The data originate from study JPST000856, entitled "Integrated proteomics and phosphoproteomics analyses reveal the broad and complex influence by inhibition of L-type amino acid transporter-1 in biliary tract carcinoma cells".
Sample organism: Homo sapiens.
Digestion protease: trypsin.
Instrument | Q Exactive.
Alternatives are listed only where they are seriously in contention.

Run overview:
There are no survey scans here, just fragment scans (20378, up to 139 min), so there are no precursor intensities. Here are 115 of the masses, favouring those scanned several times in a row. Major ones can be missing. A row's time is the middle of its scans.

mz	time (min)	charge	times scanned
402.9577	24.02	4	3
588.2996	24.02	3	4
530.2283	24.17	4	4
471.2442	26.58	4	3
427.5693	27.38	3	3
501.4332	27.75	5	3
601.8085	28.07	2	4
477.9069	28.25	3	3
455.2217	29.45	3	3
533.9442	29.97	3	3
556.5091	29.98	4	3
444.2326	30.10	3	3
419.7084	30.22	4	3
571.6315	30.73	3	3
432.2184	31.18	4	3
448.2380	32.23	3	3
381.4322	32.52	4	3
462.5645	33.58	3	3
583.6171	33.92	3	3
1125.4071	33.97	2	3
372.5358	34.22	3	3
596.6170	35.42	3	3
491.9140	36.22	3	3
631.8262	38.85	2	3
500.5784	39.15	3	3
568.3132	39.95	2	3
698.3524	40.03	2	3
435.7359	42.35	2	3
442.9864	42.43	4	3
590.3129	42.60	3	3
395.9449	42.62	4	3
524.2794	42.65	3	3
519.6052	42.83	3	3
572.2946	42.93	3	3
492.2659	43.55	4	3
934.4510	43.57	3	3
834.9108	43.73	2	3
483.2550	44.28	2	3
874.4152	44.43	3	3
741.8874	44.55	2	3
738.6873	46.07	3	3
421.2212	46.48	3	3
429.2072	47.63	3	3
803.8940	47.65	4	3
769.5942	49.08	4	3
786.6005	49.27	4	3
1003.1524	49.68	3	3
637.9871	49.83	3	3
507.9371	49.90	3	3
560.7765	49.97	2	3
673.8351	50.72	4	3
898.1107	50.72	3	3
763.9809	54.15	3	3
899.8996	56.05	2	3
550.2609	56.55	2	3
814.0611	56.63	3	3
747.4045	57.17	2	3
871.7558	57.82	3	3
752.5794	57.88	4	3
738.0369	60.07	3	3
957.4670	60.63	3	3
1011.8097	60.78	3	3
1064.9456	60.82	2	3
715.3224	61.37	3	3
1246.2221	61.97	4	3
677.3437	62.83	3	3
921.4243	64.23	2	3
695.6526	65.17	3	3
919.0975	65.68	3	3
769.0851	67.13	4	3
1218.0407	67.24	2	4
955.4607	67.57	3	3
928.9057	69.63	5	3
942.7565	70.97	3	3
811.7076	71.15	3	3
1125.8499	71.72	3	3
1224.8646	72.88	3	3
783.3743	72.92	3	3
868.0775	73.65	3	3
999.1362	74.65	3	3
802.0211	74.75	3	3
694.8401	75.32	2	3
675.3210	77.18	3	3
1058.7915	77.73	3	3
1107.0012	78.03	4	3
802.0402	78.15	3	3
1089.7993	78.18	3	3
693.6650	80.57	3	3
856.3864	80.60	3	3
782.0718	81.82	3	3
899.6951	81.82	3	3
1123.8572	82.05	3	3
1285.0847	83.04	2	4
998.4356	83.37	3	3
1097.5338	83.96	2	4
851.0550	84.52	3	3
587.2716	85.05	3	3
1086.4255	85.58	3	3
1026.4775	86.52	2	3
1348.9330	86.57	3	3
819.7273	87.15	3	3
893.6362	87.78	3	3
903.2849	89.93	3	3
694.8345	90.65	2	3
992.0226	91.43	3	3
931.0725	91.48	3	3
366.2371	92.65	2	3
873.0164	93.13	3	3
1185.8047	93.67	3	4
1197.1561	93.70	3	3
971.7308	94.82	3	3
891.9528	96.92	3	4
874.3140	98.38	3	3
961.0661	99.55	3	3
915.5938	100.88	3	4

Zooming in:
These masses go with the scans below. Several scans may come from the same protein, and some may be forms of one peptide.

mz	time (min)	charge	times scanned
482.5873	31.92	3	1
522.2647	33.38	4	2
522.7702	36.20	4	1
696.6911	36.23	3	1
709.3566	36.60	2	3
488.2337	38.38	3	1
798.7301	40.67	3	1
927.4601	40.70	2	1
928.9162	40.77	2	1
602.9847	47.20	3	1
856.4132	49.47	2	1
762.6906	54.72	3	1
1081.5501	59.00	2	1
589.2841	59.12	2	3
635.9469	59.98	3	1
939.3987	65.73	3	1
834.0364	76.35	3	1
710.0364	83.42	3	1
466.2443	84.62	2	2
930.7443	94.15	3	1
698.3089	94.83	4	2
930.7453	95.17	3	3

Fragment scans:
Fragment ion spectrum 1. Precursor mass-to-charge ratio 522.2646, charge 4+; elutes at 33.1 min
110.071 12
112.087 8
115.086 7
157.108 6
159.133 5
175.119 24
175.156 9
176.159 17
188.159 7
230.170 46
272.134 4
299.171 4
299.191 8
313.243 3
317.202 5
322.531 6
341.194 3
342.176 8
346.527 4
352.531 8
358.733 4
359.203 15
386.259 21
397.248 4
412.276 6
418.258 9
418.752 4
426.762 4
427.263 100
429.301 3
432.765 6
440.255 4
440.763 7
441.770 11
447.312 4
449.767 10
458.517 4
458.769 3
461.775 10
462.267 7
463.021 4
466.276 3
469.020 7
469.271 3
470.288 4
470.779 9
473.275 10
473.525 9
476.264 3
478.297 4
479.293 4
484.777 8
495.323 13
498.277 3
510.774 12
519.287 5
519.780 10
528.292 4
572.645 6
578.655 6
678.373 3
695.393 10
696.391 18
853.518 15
Matched peaks: 110.071 [H immonium]; 112.087 [R-NH3 immonium]; 157.108 [y1-H2O]; 175.119 [y1]; 230.170 [whole tag]; 341.194 [y3-H2O]; 342.176 [y3-NH3]; 358.733 [y4^2]; 359.203 [y3]; 412.276 [b2-H3PO4]; 418.258 [y5-H2O^2]; 418.752 [y5-NH3^2]; 427.263 [y5^2]; 476.264 [y6-NH3^2]; 484.777 [y6^2]; 696.391 [y9-H2O^2]; 853.518 [y5]
Candidates, best first: {"[+229.1629]-S[+79.9663]LS[+79.9663]RERN[+0.9840]HK[+229.1629]PSR": 0.65}
Source protein: Serine/arginine-rich splicing factor 3 (SRSF3, P84103), if the peptide is right

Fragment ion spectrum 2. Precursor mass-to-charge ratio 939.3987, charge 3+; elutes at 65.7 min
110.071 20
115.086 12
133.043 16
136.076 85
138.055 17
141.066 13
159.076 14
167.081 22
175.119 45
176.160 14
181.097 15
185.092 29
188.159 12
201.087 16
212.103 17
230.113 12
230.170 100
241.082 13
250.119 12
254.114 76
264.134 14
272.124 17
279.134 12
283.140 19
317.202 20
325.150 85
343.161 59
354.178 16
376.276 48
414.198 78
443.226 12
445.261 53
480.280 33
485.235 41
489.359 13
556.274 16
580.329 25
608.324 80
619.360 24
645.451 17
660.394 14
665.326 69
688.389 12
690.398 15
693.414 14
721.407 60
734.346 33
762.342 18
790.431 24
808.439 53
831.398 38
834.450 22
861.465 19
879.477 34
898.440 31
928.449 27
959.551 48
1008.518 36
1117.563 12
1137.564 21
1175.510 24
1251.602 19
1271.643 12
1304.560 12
Matched peaks: 133.043 [C(cam) immonium]; 136.076 [Y immonium]; 141.066 [internal-SA-H2O]; 159.076 [internal-SA]; 175.119 [y1]; 201.087 [internal-AE]; 230.170 [whole tag]; 317.202 [b1]; 445.261 [b2]; 580.329 [a3]; 608.324 [b3]; 665.326 [y5]; 693.414 [a4]; 721.407 [b4]; 734.346 [y6-H3PO4]; 790.431 [b5-H2O]; 808.439 [b5]; 831.398 [y7-H3PO4]; 861.465 [b6-H2O]; 879.477 [b6]; 928.449 [y8-H3PO4]; 1008.518 [b7]; 1137.564 [b8]; 1175.510 [y10-H3PO4]; 1251.602 [b9]; 1304.560 [y11-H3PO4]
Candidates, best first: {"[+229.1629]-SQYLSAEENYESC[+57.0215]PPS[+79.9663]PYTER": 0.90}
Source protein: Low-density lipoprotein receptor-related protein 6 (LRP6, O75581)

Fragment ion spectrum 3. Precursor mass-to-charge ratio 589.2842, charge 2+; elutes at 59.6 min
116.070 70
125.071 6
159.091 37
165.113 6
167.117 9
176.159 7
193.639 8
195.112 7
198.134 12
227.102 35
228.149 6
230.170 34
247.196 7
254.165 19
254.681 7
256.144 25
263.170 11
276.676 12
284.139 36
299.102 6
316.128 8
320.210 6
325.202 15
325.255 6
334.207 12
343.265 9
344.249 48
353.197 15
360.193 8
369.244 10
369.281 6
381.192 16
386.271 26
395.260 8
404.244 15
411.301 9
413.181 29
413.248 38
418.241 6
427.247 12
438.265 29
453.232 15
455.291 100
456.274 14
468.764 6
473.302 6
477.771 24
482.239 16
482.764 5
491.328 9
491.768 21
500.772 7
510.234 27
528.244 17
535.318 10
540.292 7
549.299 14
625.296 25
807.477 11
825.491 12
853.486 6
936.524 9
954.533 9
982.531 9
Matched peaks: 116.070 [y1]; 159.091 [W immonium]; 227.102 [y2-H2O]; 230.170 [whole tag]; 325.202 [b4-H3PO4^2]; 381.192 [internal-PPW]; 386.271 [b1]; 413.181 [y3-H2O]; 418.241 [b5-H3PO4^2]; 455.291 [b2-H3PO4]; 482.764 [b6-H3PO4^2]; 510.234 [y4-H2O]; 528.244 [y4]; 540.292 [precursor-H3PO4^2]; 625.296 [y5]
Candidates, best first: {"[+229.1629]-RS[+79.9663]PPWEP": 0.99}
Source protein: Set1/Ash2 histone methyltransferase complex subunit ASH2 (ASH2L, Q9UBL3)

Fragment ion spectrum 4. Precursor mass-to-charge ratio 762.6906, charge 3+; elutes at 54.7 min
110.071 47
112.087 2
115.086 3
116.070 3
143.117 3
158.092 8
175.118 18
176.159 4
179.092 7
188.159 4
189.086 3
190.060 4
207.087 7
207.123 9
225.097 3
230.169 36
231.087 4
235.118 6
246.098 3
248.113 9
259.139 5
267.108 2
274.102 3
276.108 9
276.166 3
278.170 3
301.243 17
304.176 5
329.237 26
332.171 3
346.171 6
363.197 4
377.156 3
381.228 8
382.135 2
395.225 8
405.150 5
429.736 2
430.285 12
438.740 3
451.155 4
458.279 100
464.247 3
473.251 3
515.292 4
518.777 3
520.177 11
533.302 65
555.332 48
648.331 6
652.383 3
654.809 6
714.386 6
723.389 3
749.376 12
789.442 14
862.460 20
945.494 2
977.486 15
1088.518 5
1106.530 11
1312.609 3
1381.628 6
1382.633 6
Matched peaks: 110.071 [H immonium]; 112.087 [R-NH3 immonium]; 158.092 [y1-NH3]; 175.118 [y1]; 189.086 [internal-ST]; 207.087 [internal-HS-H2O]; 207.123 [internal-PH-CO]; 225.097 [internal-HS]; 230.169 [whole tag]; 235.118 [internal-PH]; 259.139 [y2-NH3]; 267.108 [internal-HE]; 274.102 [internal-TDG]; 276.166 [y2]; 301.243 [a1]; 329.237 [b1]; 332.171 [internal-PPH]; 346.171 [y3-NH3]; 363.197 [y3]; 382.135 [internal-HED]; 395.225 [b5^2]; 429.736 [b6-H2O^2]; 430.285 [a2]; 438.740 [b6^2]; 458.279 [b2]; 473.251 [b7-H3PO4^2]; 515.292 [y5-H2O]; 533.302 [y5]; 555.332 [b3]; 648.331 [y6]; 652.383 [b4]; 749.376 [y7]; 789.442 [b5]; 862.460 [y8]; 945.494 [b7-H3PO4]; 977.486 [y9]; 1088.518 [y10-H2O]; 1106.530 [y10]; 1312.609 [y12-H3PO4]
Candidates, best first: {"[+229.1629]-VEPPHSS[+79.9663]HEDLTDGLSTR": 0.60, "[+229.1629]-VEPPHS[+79.9663]SHEDLTDGLSTR": 0.40}
Source protein: Transmembrane protein 94 (TMEM94, Q12767)

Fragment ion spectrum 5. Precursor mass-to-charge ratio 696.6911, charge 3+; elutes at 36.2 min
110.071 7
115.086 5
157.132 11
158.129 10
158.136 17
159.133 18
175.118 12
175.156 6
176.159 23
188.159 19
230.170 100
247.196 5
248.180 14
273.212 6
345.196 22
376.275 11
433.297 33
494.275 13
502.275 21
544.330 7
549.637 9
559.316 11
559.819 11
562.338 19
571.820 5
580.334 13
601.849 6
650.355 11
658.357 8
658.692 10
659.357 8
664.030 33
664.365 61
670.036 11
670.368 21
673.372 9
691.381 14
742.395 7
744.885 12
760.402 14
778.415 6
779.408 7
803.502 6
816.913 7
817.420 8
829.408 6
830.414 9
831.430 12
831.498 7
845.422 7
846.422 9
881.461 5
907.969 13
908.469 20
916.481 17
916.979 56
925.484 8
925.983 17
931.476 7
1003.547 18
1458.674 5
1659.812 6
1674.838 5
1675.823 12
Matched peaks: 230.170 [whole tag]; 345.196 [b1]; 376.275 [y1]; 433.297 [y2]; 494.275 [y7-H3PO4^2]; 502.275 [b5^2]; 544.330 [y3-H2O]; 562.338 [y3]; 650.355 [b8-H3PO4^2]; 659.357 [internal-K[+229.1629]EGD]; 664.030 [precursor-H3PO4^3]; 664.365 [precursor-H3PO4^3 isotope]; 673.372 [y4-H2O]; 691.381 [y4]; 760.402 [y5-H3PO4]; 803.502 [a3]; 831.498 [b3]; 1003.547 [b5]
Candidates, best first: {"[+229.1629]-DK[+229.1629]EGDRAS[+79.9663]EEGK[+229.1629]": 0.99}
Source protein: E3 ubiquitin-protein ligase HUWE1 (HUWE1, Q7Z6Z7)

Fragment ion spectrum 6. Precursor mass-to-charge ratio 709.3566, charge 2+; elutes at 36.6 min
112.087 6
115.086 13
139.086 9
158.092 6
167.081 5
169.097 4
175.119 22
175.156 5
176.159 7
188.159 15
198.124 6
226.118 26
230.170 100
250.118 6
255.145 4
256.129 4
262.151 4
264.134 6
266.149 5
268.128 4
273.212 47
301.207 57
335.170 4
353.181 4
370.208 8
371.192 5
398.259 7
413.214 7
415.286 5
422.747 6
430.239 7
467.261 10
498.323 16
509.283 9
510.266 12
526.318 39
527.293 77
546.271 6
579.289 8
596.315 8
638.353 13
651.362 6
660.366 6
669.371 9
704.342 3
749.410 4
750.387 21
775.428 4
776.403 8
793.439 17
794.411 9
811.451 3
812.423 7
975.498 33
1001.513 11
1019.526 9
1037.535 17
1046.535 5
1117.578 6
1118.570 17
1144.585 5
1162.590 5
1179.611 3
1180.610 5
Matched peaks: 112.087 [R-NH3 immonium]; 158.092 [y1-NH3]; 169.097 [internal-PA]; 175.119 [y1]; 198.124 [internal-PQ-CO]; 226.118 [internal-PQ]; 230.170 [whole tag]; 255.145 [y5-H2O^2]; 256.129 [internal-PAS]; 262.151 [y2]; 266.149 [internal-PPA]; 273.212 [a1]; 301.207 [b1]; 353.181 [internal-PPAS]; 398.259 [b2]; 413.214 [y4-NH3]; 430.239 [y4]; 498.323 [a3]; 510.266 [y5-NH3]; 526.318 [b3]; 527.293 [y5]; 596.315 [y6-H3PO4]; 660.366 [precursor-H3PO4^2]; 793.439 [b6-H3PO4]; 794.411 [y8-H3PO4]; 1019.526 [y10-H3PO4]
Candidates, best first: {"[+229.1629]-APQPTS[+79.9663]PPASR": 0.98}
Source protein: Probable E3 ubiquitin-protein ligase DTX2 (DTX2, Q86UW9)

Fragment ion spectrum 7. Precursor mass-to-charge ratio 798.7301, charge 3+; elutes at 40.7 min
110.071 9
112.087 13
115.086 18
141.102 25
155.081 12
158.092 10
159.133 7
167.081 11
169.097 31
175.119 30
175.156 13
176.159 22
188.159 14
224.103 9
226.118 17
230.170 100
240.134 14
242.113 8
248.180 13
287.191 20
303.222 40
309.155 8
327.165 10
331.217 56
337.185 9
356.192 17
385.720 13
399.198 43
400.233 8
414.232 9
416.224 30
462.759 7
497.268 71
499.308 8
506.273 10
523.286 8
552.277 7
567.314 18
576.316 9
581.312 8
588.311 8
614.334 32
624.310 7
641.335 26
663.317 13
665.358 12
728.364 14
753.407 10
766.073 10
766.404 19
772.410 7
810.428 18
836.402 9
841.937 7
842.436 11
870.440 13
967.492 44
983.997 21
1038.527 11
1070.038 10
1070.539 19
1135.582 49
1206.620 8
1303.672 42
Matched peaks: 112.087 [R-NH3 immonium]; 141.102 [internal-PA-CO]; 155.081 [internal-GP]; 158.092 [y1-NH3]; 169.097 [internal-PA]; 175.119 [y1]; 224.103 [internal-PGS-H2O]; 226.118 [internal-PQ]; 230.170 [whole tag]; 240.134 [internal-APA]; 242.113 [internal-PGS]; 303.222 [a1]; 327.165 [internal-PAAS]; 331.217 [b1]; 337.185 [internal-PAPA]; 385.720 [b5^2]; 399.198 [y4-NH3]; 414.232 [b6^2]; 416.224 [y4]; 462.759 [b7^2]; 497.268 [b8-H3PO4^2]; 499.308 [b3]; 552.277 [internal-PAASPQ]; 581.312 [b10-H3PO4^2]; 614.334 [b4]; 624.310 [y6-NH3]; 641.335 [y6]; 665.358 [b12-H3PO4^2]; 728.364 [y7]; 753.407 [b5-NH3]; 766.073 [precursor-H3PO4^3]; 766.404 [precursor-H3PO4^3 isotope]; 810.428 [b6-NH3]; 841.937 [y18-H3PO4^2]; 842.436 [y18-H3PO4^2 isotope]; 870.440 [y9]; 967.492 [y10]; 1038.527 [y11]; 1135.582 [y12]; 1206.620 [y13]; 1303.672 [y14]
Candidates, best first: {"[+229.1629]-TPADRGPS[+79.9663]PAPAPAASPQPGSR": 0.99}
Source protein: Zinc finger protein ZFPM1 (ZFPM1, Q8IX07)

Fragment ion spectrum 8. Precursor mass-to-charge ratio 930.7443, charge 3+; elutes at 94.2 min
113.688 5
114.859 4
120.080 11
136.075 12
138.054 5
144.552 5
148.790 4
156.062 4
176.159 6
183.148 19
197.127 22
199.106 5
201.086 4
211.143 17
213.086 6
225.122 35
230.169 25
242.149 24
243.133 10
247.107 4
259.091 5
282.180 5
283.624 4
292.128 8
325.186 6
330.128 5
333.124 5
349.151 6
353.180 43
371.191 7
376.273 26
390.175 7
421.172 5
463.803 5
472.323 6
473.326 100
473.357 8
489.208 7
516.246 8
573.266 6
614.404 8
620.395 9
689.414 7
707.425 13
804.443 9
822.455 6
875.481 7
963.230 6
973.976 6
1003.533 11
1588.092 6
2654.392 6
Matched peaks: 120.080 [F immonium]; 136.075 [Y immonium]; 183.148 [internal-PL-CO]; 201.086 [internal-AE]; 211.143 [internal-PL]; 225.122 [b2-H2O]; 230.169 [whole tag]; 242.149 [internal-LQ]; 243.133 [b2]; 259.091 [internal-EE]; 282.180 [internal-PLA]; 292.128 [internal-QY]; 330.128 [internal-AEE]; 349.151 [internal-QYG]; 353.180 [b3-H2O]; 371.191 [b3]; 376.273 [y1]; 421.172 [internal-YGAE]; 473.326 [y2]; 516.246 [b4-H2O]; 573.266 [b5-H2O]; 620.395 [y3]; 689.414 [y4-H2O]; 707.425 [y4]; 804.443 [y5-H2O]; 822.455 [y5]; 875.481 [y6-H2O]; 1003.533 [y8-H2O]
Candidates, best first: {"[+42.0106]-SLQYGAEET[+79.9663]PLAGS[+79.9663]YGAADSFPK[+229.1629]": 0.25, "[+42.0106]-SLQYGAEET[+79.9663]PLAGSYGAADS[+79.9663]FPK[+229.1629]": 0.20, "[+42.0106]-SLQYGAEET[+79.9663]PLAGSY[+79.9663]GAADSFPK[+229.1629]": 0.10, "[+42.0106]-S[+79.9663]LQYGAEET[+79.9663]PLAGSYGAADSFPK[+229.1629]": 0.10}
Source protein: Ras-related GTP-binding protein C (RRAGC, Q9HB90), if the peptide is right

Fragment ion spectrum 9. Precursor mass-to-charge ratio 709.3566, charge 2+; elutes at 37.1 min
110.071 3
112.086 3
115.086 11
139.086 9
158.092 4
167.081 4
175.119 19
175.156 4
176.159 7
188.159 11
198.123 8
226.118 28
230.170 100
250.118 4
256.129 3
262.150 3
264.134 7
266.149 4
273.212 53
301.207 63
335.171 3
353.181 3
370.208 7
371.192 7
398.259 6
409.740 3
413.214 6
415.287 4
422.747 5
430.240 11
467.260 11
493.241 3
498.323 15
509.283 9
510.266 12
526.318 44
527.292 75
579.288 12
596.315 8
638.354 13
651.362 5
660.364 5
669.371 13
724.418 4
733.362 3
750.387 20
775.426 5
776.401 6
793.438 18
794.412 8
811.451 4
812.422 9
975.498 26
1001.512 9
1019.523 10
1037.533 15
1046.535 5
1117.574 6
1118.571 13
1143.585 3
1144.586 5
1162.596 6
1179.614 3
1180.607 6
Same precursor as scan 6. The peaks in common include that scan's b1, b2, b3, y1, y2, y4 and y5.
Matched peaks: 112.086 [R-NH3 immonium]; 158.092 [y1-NH3]; 175.119 [y1]; 198.123 [internal-PQ-CO]; 226.118 [internal-PQ]; 230.170 [whole tag]; 256.129 [internal-PAS]; 262.150 [y2]; 266.149 [internal-PPA]; 273.212 [a1]; 301.207 [b1]; 353.181 [internal-PPAS]; 398.259 [b2]; 413.214 [y4-NH3]; 430.240 [y4]; 498.323 [a3]; 510.266 [y5-NH3]; 526.318 [b3]; 527.292 [y5]; 596.315 [y6-H3PO4]; 660.364 [precursor-H3PO4^2]; 724.418 [b5]; 793.438 [b6-H3PO4]; 794.412 [y8-H3PO4]; 1019.523 [y10-H3PO4]
Candidates, best first: {"[+229.1629]-APQPTS[+79.9663]PPASR": 0.99}
Source protein: Probable E3 ubiquitin-protein ligase DTX2 (DTX2, Q86UW9)

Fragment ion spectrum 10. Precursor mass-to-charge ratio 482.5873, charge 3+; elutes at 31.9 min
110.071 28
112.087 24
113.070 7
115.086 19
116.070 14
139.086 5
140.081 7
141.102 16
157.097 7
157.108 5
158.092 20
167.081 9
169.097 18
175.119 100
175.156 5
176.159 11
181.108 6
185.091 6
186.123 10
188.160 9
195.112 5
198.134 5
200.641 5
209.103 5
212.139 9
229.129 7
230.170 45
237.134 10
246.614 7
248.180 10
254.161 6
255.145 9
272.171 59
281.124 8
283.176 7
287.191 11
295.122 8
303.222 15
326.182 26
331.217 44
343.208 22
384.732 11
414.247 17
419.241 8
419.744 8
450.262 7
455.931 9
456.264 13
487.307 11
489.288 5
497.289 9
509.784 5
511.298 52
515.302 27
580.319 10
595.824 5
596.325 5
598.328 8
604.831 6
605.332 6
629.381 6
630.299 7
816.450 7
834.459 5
Matched peaks: 112.087 [R-NH3 immonium]; 141.102 [internal-PA-CO]; 157.097 [internal-PS-CO]; 157.108 [y1-H2O]; 158.092 [y1-NH3]; 167.081 [internal-PS-H2O]; 169.097 [internal-PA]; 175.119 [y1]; 185.091 [internal-PS]; 229.129 [y2-NH3]; 230.170 [whole tag]; 254.161 [internal-PR]; 303.222 [a1]; 326.182 [y3-NH3]; 331.217 [b1]; 343.208 [y3]; 384.732 [b5^2]; 414.247 [y4]; 419.241 [b6-H3PO4^2]; 419.744 [b6-H3PO4^2 isotope]; 487.307 [a3]; 497.289 [b3-H2O]; 511.298 [y5]; 515.302 [b3]; 580.319 [y6-H3PO4]
Candidates, best first: {"[+229.1629]-TPSPRS[+79.9663]PAPAR": 0.85, "[+229.1629]-TPS[+79.9663]PRSPAPAR": 0.10}
Source protein: Zinc finger protein ZFPM1 (ZFPM1, Q8IX07)

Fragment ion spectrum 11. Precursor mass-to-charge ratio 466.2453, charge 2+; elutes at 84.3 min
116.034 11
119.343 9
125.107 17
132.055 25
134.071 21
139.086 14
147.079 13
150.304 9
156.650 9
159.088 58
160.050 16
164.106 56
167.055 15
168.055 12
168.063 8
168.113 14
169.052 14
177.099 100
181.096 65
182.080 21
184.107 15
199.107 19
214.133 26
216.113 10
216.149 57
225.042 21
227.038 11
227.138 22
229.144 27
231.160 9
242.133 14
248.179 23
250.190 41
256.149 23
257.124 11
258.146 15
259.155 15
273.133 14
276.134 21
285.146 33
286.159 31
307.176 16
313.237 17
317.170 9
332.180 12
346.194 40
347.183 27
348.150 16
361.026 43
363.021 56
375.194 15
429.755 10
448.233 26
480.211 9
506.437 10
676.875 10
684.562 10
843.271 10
Matched peaks: nothing assigned
Candidates, best first: not identified

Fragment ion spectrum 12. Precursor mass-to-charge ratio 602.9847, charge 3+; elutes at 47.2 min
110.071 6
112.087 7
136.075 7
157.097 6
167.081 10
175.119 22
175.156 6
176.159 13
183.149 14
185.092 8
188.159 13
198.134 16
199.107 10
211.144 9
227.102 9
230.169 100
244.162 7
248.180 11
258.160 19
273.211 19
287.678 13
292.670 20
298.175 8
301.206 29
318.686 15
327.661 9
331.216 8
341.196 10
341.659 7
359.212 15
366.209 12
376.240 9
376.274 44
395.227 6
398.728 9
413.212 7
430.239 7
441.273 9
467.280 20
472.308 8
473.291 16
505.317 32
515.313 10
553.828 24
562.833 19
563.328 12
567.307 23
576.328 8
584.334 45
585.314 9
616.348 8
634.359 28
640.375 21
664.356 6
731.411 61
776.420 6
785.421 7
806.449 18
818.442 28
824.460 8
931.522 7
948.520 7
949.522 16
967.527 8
Matched peaks: 112.087 [R-NH3 immonium]; 230.169 [whole tag]; 258.160 [b2^2]; 292.670 [b3-H3PO4^2]; 298.175 [internal-PLS]; 331.216 [a1]; 341.196 [b4-H3PO4^2]; 341.659 [b3^2]; 359.212 [b1]; 366.209 [y4^2]; 376.274 [y1]; 395.227 [internal-PPLS]; 505.317 [y2]; 515.313 [b2]; 584.334 [b3-H3PO4]; 616.348 [y3-H2O]; 634.359 [y3]; 731.411 [y4]; 818.442 [y5]; 931.522 [y6]
Candidates, best first: {"[+229.1629]-ERS[+79.9663]PPLSPEEK[+229.1629]": 0.99}
Source protein: Jouberin (AHI1, Q8N157)

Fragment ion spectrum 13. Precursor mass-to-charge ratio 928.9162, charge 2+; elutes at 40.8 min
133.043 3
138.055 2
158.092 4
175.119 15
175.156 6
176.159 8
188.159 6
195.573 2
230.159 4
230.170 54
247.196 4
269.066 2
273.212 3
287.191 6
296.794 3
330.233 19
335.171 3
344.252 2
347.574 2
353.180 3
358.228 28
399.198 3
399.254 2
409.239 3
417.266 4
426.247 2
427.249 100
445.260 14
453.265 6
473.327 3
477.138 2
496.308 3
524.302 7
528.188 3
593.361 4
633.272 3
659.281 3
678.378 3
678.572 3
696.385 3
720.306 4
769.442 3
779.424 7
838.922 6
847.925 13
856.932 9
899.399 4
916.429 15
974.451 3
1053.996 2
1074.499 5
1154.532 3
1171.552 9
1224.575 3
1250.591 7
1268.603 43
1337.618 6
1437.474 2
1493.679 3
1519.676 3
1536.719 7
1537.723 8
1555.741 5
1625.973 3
Matched peaks: 133.043 [C(cam) immonium]; 158.092 [y1-NH3]; 175.119 [y1]; 230.170 [whole tag]; 330.233 [a1]; 358.228 [b1]; 417.266 [a2]; 427.249 [b2-H2O]; 445.260 [b2]; 524.302 [b3-H2O]; 633.272 [y5-CH4SO]; 659.281 [internal-PVSSC[+57.0215]Q]; 678.378 [b5-H2O]; 696.385 [b5]; 720.306 [y6-CH4SO]; 779.424 [b6-H3PO4]; 916.429 [y8-CH4SO]; 974.451 [b7]
Candidates, best first: {"[+229.1629]-QSPPGT[+79.9663]PVSSC[+57.0215]QM[+15.9949]R": 0.75}
Source protein: Nuclear receptor subfamily 4 group A member 2 (NR4A2, P43354), if the peptide is right

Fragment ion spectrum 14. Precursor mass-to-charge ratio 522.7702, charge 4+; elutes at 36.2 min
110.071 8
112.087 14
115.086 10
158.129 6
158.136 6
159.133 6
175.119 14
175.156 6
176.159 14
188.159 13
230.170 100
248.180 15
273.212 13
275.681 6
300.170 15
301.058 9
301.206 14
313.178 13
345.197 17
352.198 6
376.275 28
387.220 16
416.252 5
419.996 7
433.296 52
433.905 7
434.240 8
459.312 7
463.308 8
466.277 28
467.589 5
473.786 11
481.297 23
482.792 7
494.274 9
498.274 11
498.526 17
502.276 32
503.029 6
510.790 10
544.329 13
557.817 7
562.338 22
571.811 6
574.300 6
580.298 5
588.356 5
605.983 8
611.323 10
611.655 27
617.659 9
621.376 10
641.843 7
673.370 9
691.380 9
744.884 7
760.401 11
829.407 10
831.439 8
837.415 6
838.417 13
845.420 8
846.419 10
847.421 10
Same neutral mass as scan 5, at another charge and at about the same time. Shared peaks include that scan's b1, b5^2, y1, y2, y3 and y4.
Matched peaks: 112.087 [R-NH3 immonium]; 230.170 [whole tag]; 345.197 [b1]; 376.275 [y1]; 387.220 [b6^3]; 416.252 [b3^2]; 433.296 [y2]; 494.274 [y7-H3PO4^2]; 498.274 [precursor-H3PO4^4]; 498.526 [precursor-H3PO4^4 isotope]; 502.276 [b5^2]; 544.329 [y3-H2O]; 562.338 [y3]; 571.811 [b6-NH3^2]; 580.298 [y9-H3PO4^2]; 673.370 [y4-H2O]; 691.380 [y4]; 760.401 [y5-H3PO4]; 831.439 [y6-H3PO4]
Candidates, best first: {"[+229.1629]-DK[+229.1629]EGDRAS[+79.9663]EEGK[+229.1629]": 0.99}
Source protein: E3 ubiquitin-protein ligase HUWE1 (HUWE1, Q7Z6Z7)

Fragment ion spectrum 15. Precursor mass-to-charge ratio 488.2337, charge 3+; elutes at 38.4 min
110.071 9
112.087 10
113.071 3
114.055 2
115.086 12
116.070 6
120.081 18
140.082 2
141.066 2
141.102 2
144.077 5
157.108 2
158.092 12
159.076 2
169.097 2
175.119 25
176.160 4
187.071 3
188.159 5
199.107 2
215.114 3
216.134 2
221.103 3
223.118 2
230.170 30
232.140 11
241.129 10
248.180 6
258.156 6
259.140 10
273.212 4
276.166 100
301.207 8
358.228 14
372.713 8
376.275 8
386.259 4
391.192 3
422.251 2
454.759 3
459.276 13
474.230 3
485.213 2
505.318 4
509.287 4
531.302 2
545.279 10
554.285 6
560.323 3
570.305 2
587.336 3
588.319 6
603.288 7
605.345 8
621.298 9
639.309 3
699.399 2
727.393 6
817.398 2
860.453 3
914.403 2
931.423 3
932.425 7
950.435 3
Matched peaks: 112.087 [R-NH3 immonium]; 120.081 [F immonium]; 157.108 [y1-H2O]; 158.092 [y1-NH3]; 159.076 [internal-GE-CO]; 175.119 [y1]; 187.071 [internal-GE]; 230.170 [whole tag]; 258.156 [y2-H2O]; 259.140 [y2-NH3]; 273.212 [a1]; 276.166 [y2]; 301.207 [b1]; 358.228 [b2]; 372.713 [b5^2]; 391.192 [y3]; 459.276 [a3]; 474.230 [y4-H3PO4]; 545.279 [b8-H3PO4^2]; 560.323 [a4]; 570.305 [b4-H2O]; 588.319 [b4]; 621.298 [y5-H3PO4]; 727.393 [b5-NH3]
Candidates, best first: {"[+229.1629]-AGETRFT[+79.9663]DTR": 0.95}
Source protein: Elongation factor 2 (EEF2, P13639)

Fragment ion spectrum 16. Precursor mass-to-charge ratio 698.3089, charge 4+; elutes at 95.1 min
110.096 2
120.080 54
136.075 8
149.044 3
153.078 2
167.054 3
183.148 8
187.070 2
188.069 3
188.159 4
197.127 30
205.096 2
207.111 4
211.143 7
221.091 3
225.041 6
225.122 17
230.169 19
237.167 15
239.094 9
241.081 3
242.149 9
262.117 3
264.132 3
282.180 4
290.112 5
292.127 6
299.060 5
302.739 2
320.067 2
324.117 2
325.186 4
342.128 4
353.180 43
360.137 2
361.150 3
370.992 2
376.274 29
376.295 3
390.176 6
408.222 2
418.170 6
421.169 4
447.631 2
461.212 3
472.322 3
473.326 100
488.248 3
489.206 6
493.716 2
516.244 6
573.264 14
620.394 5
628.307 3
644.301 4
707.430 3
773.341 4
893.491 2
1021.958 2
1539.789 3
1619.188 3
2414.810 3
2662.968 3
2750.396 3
Matched peaks: 120.080 [F immonium]; 136.075 [Y immonium]; 183.148 [internal-PL-CO]; 187.070 [internal-AD]; 211.143 [internal-PL]; 221.091 [internal-YG]; 225.122 [b2-H3PO4]; 230.169 [whole tag]; 237.167 [y2^2]; 242.149 [internal-LQ]; 264.132 [internal-QY-CO]; 282.180 [internal-PLA]; 292.127 [internal-QY]; 353.180 [b3-H3PO4]; 376.274 [y1]; 421.169 [internal-YGAE]; 473.326 [y2]; 516.244 [b4-H3PO4]; 573.264 [b5-H3PO4]; 620.394 [y3]; 644.301 [b6-H3PO4]; 707.430 [y4]; 773.341 [b7-H3PO4]; 893.491 [y6]
Candidates, best first: {"[+42.0106]-S[+79.9663]LQYGAEET[+79.9663]PLAGSYGAADSFPK[+229.1629]": 0.70, "[+42.0106]-S[+79.9663]LQYGAEETPLAGS[+79.9663]YGAADSFPK[+229.1629]": 0.20, "[+42.0106]-S[+79.9663]LQYGAEETPLAGSY[+79.9663]GAADSFPK[+229.1629]": 0.05}
Source protein: Ras-related GTP-binding protein C (RRAGC, Q9HB90)

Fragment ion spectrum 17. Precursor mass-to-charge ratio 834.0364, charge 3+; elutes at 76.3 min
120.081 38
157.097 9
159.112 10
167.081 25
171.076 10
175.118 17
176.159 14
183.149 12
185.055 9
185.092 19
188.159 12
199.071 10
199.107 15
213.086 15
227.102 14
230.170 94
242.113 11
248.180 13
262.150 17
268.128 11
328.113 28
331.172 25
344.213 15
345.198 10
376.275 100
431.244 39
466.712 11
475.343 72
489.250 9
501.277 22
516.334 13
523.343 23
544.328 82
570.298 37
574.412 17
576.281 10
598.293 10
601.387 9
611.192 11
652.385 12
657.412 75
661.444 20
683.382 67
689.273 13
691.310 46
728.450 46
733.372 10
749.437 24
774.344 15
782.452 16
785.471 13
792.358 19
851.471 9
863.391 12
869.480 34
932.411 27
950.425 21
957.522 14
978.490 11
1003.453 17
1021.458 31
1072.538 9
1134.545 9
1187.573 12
Matched peaks: 175.118 [y1]; 230.170 [whole tag]; 262.150 [y2]; 331.172 [y3-H3PO4]; 344.213 [b1]; 431.244 [b2]; 501.277 [y5-H3PO4]; 516.334 [a3]; 544.328 [b3]; 657.412 [b4]; 728.450 [b5]; 785.471 [b6]; 957.522 [b8]; 1072.538 [b9]; 1187.573 [b10]
Candidates, best first: {"[+229.1629]-NSLLAGGDDDTM[+15.9949]SVIS[+79.9663]GIS[+79.9663]SR": 0.75, "[+229.1629]-NSLLAGGDDDTM[+15.9949]S[+79.9663]VISGIS[+79.9663]SR": 0.10}
Source protein: Cohesin subunit SA-2 (STAG2, Q8N3U4)

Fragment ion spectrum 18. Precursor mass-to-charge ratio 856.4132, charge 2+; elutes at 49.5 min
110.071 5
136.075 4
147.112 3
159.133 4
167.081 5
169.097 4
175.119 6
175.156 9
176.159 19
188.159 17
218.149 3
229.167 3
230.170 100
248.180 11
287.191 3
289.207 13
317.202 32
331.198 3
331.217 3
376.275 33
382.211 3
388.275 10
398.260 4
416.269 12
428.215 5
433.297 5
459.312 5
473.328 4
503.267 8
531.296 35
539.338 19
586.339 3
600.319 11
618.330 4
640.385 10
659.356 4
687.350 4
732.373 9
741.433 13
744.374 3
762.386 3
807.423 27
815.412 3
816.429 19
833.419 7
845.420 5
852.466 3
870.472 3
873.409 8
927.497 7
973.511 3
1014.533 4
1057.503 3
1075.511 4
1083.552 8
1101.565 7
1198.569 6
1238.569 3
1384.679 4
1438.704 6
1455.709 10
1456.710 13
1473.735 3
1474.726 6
Matched peaks: 136.075 [Y immonium]; 230.170 [whole tag]; 289.207 [a1]; 317.202 [b1]; 376.275 [y1]; 388.275 [a2]; 398.260 [b2-H2O]; 416.269 [b2]; 531.296 [b3]; 539.338 [y2]; 600.319 [b4-H2O]; 618.330 [b4]; 640.385 [y3]; 687.350 [b5-H3PO4]; 741.433 [y4]; 744.374 [b6-H3PO4]; 807.423 [precursor-H3PO4^2]; 852.466 [y5-H2O]; 870.472 [y5]; 873.409 [b7-H3PO4]; 927.497 [y6]; 1075.511 [b9-H3PO4]; 1083.552 [y8-H3PO4]; 1198.569 [y9-H3PO4]; 1238.569 [b10-H3PO4]
Candidates, best first: {"[+229.1629]-SVDSS[+79.9663]GETTYK[+229.1629]": 0.60, "[+229.1629]-SVDS[+79.9663]SGETTYK[+229.1629]": 0.40}
Source protein: Phosphatidylinositol 4-phosphate 5-kinase type-1 alpha (PIP5K1A, Q99755)

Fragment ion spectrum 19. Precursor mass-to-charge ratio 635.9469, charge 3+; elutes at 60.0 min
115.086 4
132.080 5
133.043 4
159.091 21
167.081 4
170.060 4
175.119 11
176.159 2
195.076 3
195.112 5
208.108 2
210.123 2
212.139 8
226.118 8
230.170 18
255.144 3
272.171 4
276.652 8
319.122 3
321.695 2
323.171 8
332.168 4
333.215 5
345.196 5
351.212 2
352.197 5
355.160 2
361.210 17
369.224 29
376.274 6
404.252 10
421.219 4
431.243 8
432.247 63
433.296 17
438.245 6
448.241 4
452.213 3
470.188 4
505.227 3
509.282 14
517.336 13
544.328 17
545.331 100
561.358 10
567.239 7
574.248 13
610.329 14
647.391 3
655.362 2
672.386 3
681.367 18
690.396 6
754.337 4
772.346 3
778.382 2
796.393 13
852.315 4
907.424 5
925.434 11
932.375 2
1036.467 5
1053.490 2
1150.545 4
Matched peaks: 133.043 [C(cam) immonium]; 159.091 [W immonium]; 230.170 [whole tag]; 345.196 [b1]; 376.274 [y1]; 433.296 [y2]; 505.227 [b2]; 544.328 [y3-NH3]; 561.358 [y3]; 574.248 [b3-H3PO4]; 672.386 [y4-H2O]; 690.396 [y4]; 772.346 [b5-H3PO4]; 852.315 [b5-H2O]; 932.375 [b6-H3PO4]
Candidates, best first: {"[+229.1629]-DC[+57.0215]S[+79.9663]PTC[+57.0215]WEQGK[+229.1629]": 0.98}
Source protein: Inactive tyrosine-protein kinase PRAG1 (PRAG1, Q86YV5)

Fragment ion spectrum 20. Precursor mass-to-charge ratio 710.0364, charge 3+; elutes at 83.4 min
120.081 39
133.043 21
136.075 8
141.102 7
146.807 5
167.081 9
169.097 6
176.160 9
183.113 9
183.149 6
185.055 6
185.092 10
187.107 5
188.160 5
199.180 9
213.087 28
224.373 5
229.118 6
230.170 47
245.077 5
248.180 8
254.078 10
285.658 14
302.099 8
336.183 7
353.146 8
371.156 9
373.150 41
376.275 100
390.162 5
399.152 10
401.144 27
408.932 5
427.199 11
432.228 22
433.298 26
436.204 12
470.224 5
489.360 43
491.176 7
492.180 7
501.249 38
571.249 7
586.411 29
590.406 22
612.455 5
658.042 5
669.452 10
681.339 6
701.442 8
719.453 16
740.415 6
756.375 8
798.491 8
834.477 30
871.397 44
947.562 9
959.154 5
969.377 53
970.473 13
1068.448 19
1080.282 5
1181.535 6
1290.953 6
Matched peaks: 229.118 [internal-LD]; 230.170 [whole tag]; 245.077 [internal-DE]; 371.156 [internal-PTGD]; 376.275 [y1]; 432.228 [b2]; 470.224 [internal-PTGDV]; 489.360 [y2]; 501.249 [b3-H3PO4]; 590.406 [y3]; 701.442 [y4-H2O]; 719.453 [y4]; 756.375 [b6-H3PO4]; 834.477 [y5]; 871.397 [b7-H3PO4]; 947.562 [y6]; 969.377 [b7]; 970.473 [b8-H3PO4]; 1068.448 [b8]; 1181.535 [b9]
Candidates, best first: {"[+229.1629]-SDS[+79.9663]PTGDVLLDETLK[+229.1629]": 0.85}
Source protein: Golgi phosphoprotein 3-like (GOLPH3L, Q9H4A5)

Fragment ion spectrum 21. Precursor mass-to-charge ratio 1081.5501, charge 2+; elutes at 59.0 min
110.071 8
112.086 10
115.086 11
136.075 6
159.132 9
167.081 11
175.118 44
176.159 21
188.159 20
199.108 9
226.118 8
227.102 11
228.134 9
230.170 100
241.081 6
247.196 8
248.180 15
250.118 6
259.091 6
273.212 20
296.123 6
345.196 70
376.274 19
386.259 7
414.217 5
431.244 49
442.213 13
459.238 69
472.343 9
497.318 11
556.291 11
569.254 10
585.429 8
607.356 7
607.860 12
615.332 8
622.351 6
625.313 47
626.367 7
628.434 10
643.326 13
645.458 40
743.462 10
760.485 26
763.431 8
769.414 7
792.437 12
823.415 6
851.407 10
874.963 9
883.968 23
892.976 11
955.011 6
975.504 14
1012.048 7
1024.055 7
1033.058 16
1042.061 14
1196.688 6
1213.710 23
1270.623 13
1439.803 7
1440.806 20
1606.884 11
Matched peaks: 112.086 [R-NH3 immonium]; 175.118 [y1]; 199.108 [internal-PE-CO]; 226.118 [internal-PQ]; 227.102 [internal-PE]; 230.170 [whole tag]; 345.196 [b1]; 431.244 [a2]; 442.213 [b2-NH3]; 459.238 [b2]; 556.291 [b3]; 569.254 [internal-PQLDD]; 607.356 [y8^2]; 625.313 [b4-H3PO4]; 628.434 [y3-NH3]; 645.458 [y3]; 743.462 [y4-NH3]; 760.485 [y4]; 851.407 [b6-H3PO4]; 1196.688 [y8-NH3]; 1213.710 [y8]; 1439.803 [y10]
Candidates, best first: {"[+229.1629]-DNPS[+79.9663]PEPQLDDIK[+229.1629]R": 0.99}
Source protein: ELL-associated factor 1 (EAF1, Q96JC9)

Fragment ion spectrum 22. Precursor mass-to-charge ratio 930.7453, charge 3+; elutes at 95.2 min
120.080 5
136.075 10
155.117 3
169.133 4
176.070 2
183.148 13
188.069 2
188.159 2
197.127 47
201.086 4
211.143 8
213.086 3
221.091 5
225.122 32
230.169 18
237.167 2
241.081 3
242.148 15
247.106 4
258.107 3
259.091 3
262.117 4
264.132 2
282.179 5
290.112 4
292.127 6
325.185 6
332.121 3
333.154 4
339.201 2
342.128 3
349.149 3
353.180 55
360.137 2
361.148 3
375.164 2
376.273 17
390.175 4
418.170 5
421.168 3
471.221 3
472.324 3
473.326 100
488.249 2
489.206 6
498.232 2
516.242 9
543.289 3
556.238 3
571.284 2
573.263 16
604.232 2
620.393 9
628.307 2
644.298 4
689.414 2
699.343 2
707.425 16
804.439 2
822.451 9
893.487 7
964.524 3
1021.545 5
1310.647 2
Matched peaks: 120.080 [F immonium]; 136.075 [Y immonium]; 183.148 [internal-PL-CO]; 201.086 [internal-AE]; 211.143 [internal-PL]; 221.091 [internal-YG]; 225.122 [b2-H3PO4]; 230.169 [whole tag]; 237.167 [y2^2]; 241.081 [internal-EE-H2O]; 242.148 [internal-LQ]; 258.107 [internal-GAE]; 259.091 [internal-EE]; 264.132 [internal-QY-CO]; 282.179 [internal-PLA]; 292.127 [internal-QY]; 339.201 [internal-PLAG]; 349.149 [internal-QYG]; 353.180 [b3-H3PO4]; 376.273 [y1]; 421.168 [internal-YGAE]; 473.326 [y2]; 516.242 [b4-H3PO4]; 573.263 [b5-H3PO4]; 620.393 [y3]; 644.298 [b6-H3PO4]; 689.414 [y4-H2O]; 707.425 [y4]; 804.439 [y5-H2O]; 822.451 [y5]; 893.487 [y6]; 964.524 [y7]; 1021.545 [y8]; 1310.647 [y11-H2O]
Candidates, best first: {"[+42.0106]-S[+79.9663]LQYGAEET[+79.9663]PLAGSYGAADSFPK[+229.1629]": 0.55, "[+42.0106]-S[+79.9663]LQYGAEETPLAGS[+79.9663]YGAADSFPK[+229.1629]": 0.40}
Source protein: Ras-related GTP-binding protein C (RRAGC, Q9HB90)

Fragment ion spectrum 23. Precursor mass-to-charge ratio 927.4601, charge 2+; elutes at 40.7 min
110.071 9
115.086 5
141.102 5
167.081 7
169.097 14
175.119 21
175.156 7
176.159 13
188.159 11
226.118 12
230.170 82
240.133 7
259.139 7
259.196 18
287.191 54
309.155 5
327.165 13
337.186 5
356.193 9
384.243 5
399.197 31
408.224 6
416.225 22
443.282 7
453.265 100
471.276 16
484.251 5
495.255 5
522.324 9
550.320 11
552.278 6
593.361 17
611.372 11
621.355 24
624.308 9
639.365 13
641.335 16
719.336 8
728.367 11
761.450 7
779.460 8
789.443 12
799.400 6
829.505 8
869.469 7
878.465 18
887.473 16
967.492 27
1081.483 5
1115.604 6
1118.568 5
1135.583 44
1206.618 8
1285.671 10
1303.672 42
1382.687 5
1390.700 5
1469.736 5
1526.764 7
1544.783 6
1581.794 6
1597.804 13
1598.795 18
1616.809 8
Against scan 7, this peptide measures about 540.26 Da lighter. Shared peaks include scan 7's y1, y4, y6, y7, y10, y12, y13 and y14.
Matched peaks: 141.102 [internal-PA-CO]; 169.097 [internal-PA]; 175.119 [y1]; 226.118 [internal-PQ]; 230.170 [whole tag]; 240.133 [internal-APA]; 259.196 [a1]; 287.191 [b1]; 327.165 [internal-PAAS]; 337.186 [internal-PAPA]; 384.243 [b2]; 399.197 [y4-NH3]; 408.224 [internal-PAPAA]; 416.225 [y4]; 453.265 [b3-H3PO4]; 484.251 [y10^2]; 495.255 [internal-PAPAAS]; 550.320 [b4-H3PO4]; 552.278 [internal-PAASPQ]; 621.355 [b5-H3PO4]; 624.308 [y6-NH3]; 641.335 [y6]; 719.336 [b5]; 728.367 [y7]; 789.443 [b7-H3PO4]; 799.400 [y8]; 878.465 [precursor-H3PO4^2]; 967.492 [y10]; 1115.604 [b11-H3PO4]; 1135.583 [y12]; 1206.618 [y13]; 1285.671 [y14-H2O]; 1303.672 [y14]; 1469.736 [y16-H3PO4]
Candidates, best first: {"[+229.1629]-GPS[+79.9663]PAPAPAASPQPGSR": 0.99}
Source protein: Zinc finger protein ZFPM1 (ZFPM1, Q8IX07)

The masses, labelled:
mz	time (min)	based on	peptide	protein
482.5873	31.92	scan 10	[+229.1629]-TPSPRS[+79.9663]PAPAR (site uncertain)	ZFPM1
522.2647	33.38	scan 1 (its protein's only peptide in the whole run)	[+229.1629]-S[+79.9663]LS[+79.9663]RERN[+0.9840]HK[+229.1629]PSR (uncertain)	SRSF3, if the peptide is right (rests on one peptide)
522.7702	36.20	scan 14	[+229.1629]-DK[+229.1629]EGDRAS[+79.9663]EEGK[+229.1629]	HUWE1
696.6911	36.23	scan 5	[+229.1629]-DK[+229.1629]EGDRAS[+79.9663]EEGK[+229.1629]	HUWE1
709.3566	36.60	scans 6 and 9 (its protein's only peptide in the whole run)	[+229.1629]-APQPTS[+79.9663]PPASR	DTX2 (rests on one peptide)
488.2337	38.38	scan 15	[+229.1629]-AGETRFT[+79.9663]DTR	EEF2
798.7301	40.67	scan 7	[+229.1629]-TPADRGPS[+79.9663]PAPAPAASPQPGSR	ZFPM1
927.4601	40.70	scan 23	[+229.1629]-GPS[+79.9663]PAPAPAASPQPGSR	ZFPM1
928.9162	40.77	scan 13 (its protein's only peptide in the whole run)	[+229.1629]-QSPPGT[+79.9663]PVSSC[+57.0215]QM[+15.9949]R (uncertain)	NR4A2, if the peptide is right (rests on one peptide)
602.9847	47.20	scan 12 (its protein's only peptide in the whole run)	[+229.1629]-ERS[+79.9663]PPLSPEEK[+229.1629]	AHI1 (rests on one peptide)
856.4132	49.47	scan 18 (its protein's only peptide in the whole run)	[+229.1629]-SVDSS[+79.9663]GETTYK[+229.1629] (site uncertain)	PIP5K1A (rests on one peptide)
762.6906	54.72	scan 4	[+229.1629]-VEPPHSS[+79.9663]HEDLTDGLSTR (site uncertain)	TMEM94
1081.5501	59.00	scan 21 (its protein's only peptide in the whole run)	[+229.1629]-DNPS[+79.9663]PEPQLDDIK[+229.1629]R	EAF1 (rests on one peptide)
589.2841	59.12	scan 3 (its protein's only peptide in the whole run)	[+229.1629]-RS[+79.9663]PPWEP	ASH2L (rests on one peptide)
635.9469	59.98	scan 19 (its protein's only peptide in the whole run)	[+229.1629]-DC[+57.0215]S[+79.9663]PTC[+57.0215]WEQGK[+229.1629]	PRAG1 (rests on one peptide)
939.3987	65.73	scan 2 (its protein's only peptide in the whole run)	[+229.1629]-SQYLSAEENYESC[+57.0215]PPS[+79.9663]PYTER	LRP6 (rests on one peptide)
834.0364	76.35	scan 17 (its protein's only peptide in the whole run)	[+229.1629]-NSLLAGGDDDTM[+15.9949]SVIS[+79.9663]GIS[+79.9663]SR (site uncertain)	STAG2 (rests on one peptide)
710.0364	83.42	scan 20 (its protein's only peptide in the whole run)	[+229.1629]-SDS[+79.9663]PTGDVLLDETLK[+229.1629]	GOLPH3L (rests on one peptide)
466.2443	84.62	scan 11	unknown	-
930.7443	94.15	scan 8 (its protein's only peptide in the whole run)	[+42.0106]-SLQYGAEET[+79.9663]PLAGS[+79.9663]YGAADSFPK[+229.1629] (only a guess)	RRAGC, if the peptide is right (rests on one peptide)
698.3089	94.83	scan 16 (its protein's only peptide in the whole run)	[+42.0106]-S[+79.9663]LQYGAEET[+79.9663]PLAGSYGAADSFPK[+229.1629] (site uncertain)	RRAGC (rests on one peptide)
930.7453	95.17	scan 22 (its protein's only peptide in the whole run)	[+42.0106]-S[+79.9663]LQYGAEET[+79.9663]PLAGSYGAADSFPK[+229.1629] (site uncertain)	RRAGC (rests on one peptide)

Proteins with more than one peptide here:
- Scans 7, 10 and 23: 3 peptides of Zinc finger protein ZFPM1 (ZFPM1, Q8IX07). These scans cover residues 489-499 and 894-915 of its 1006 residues.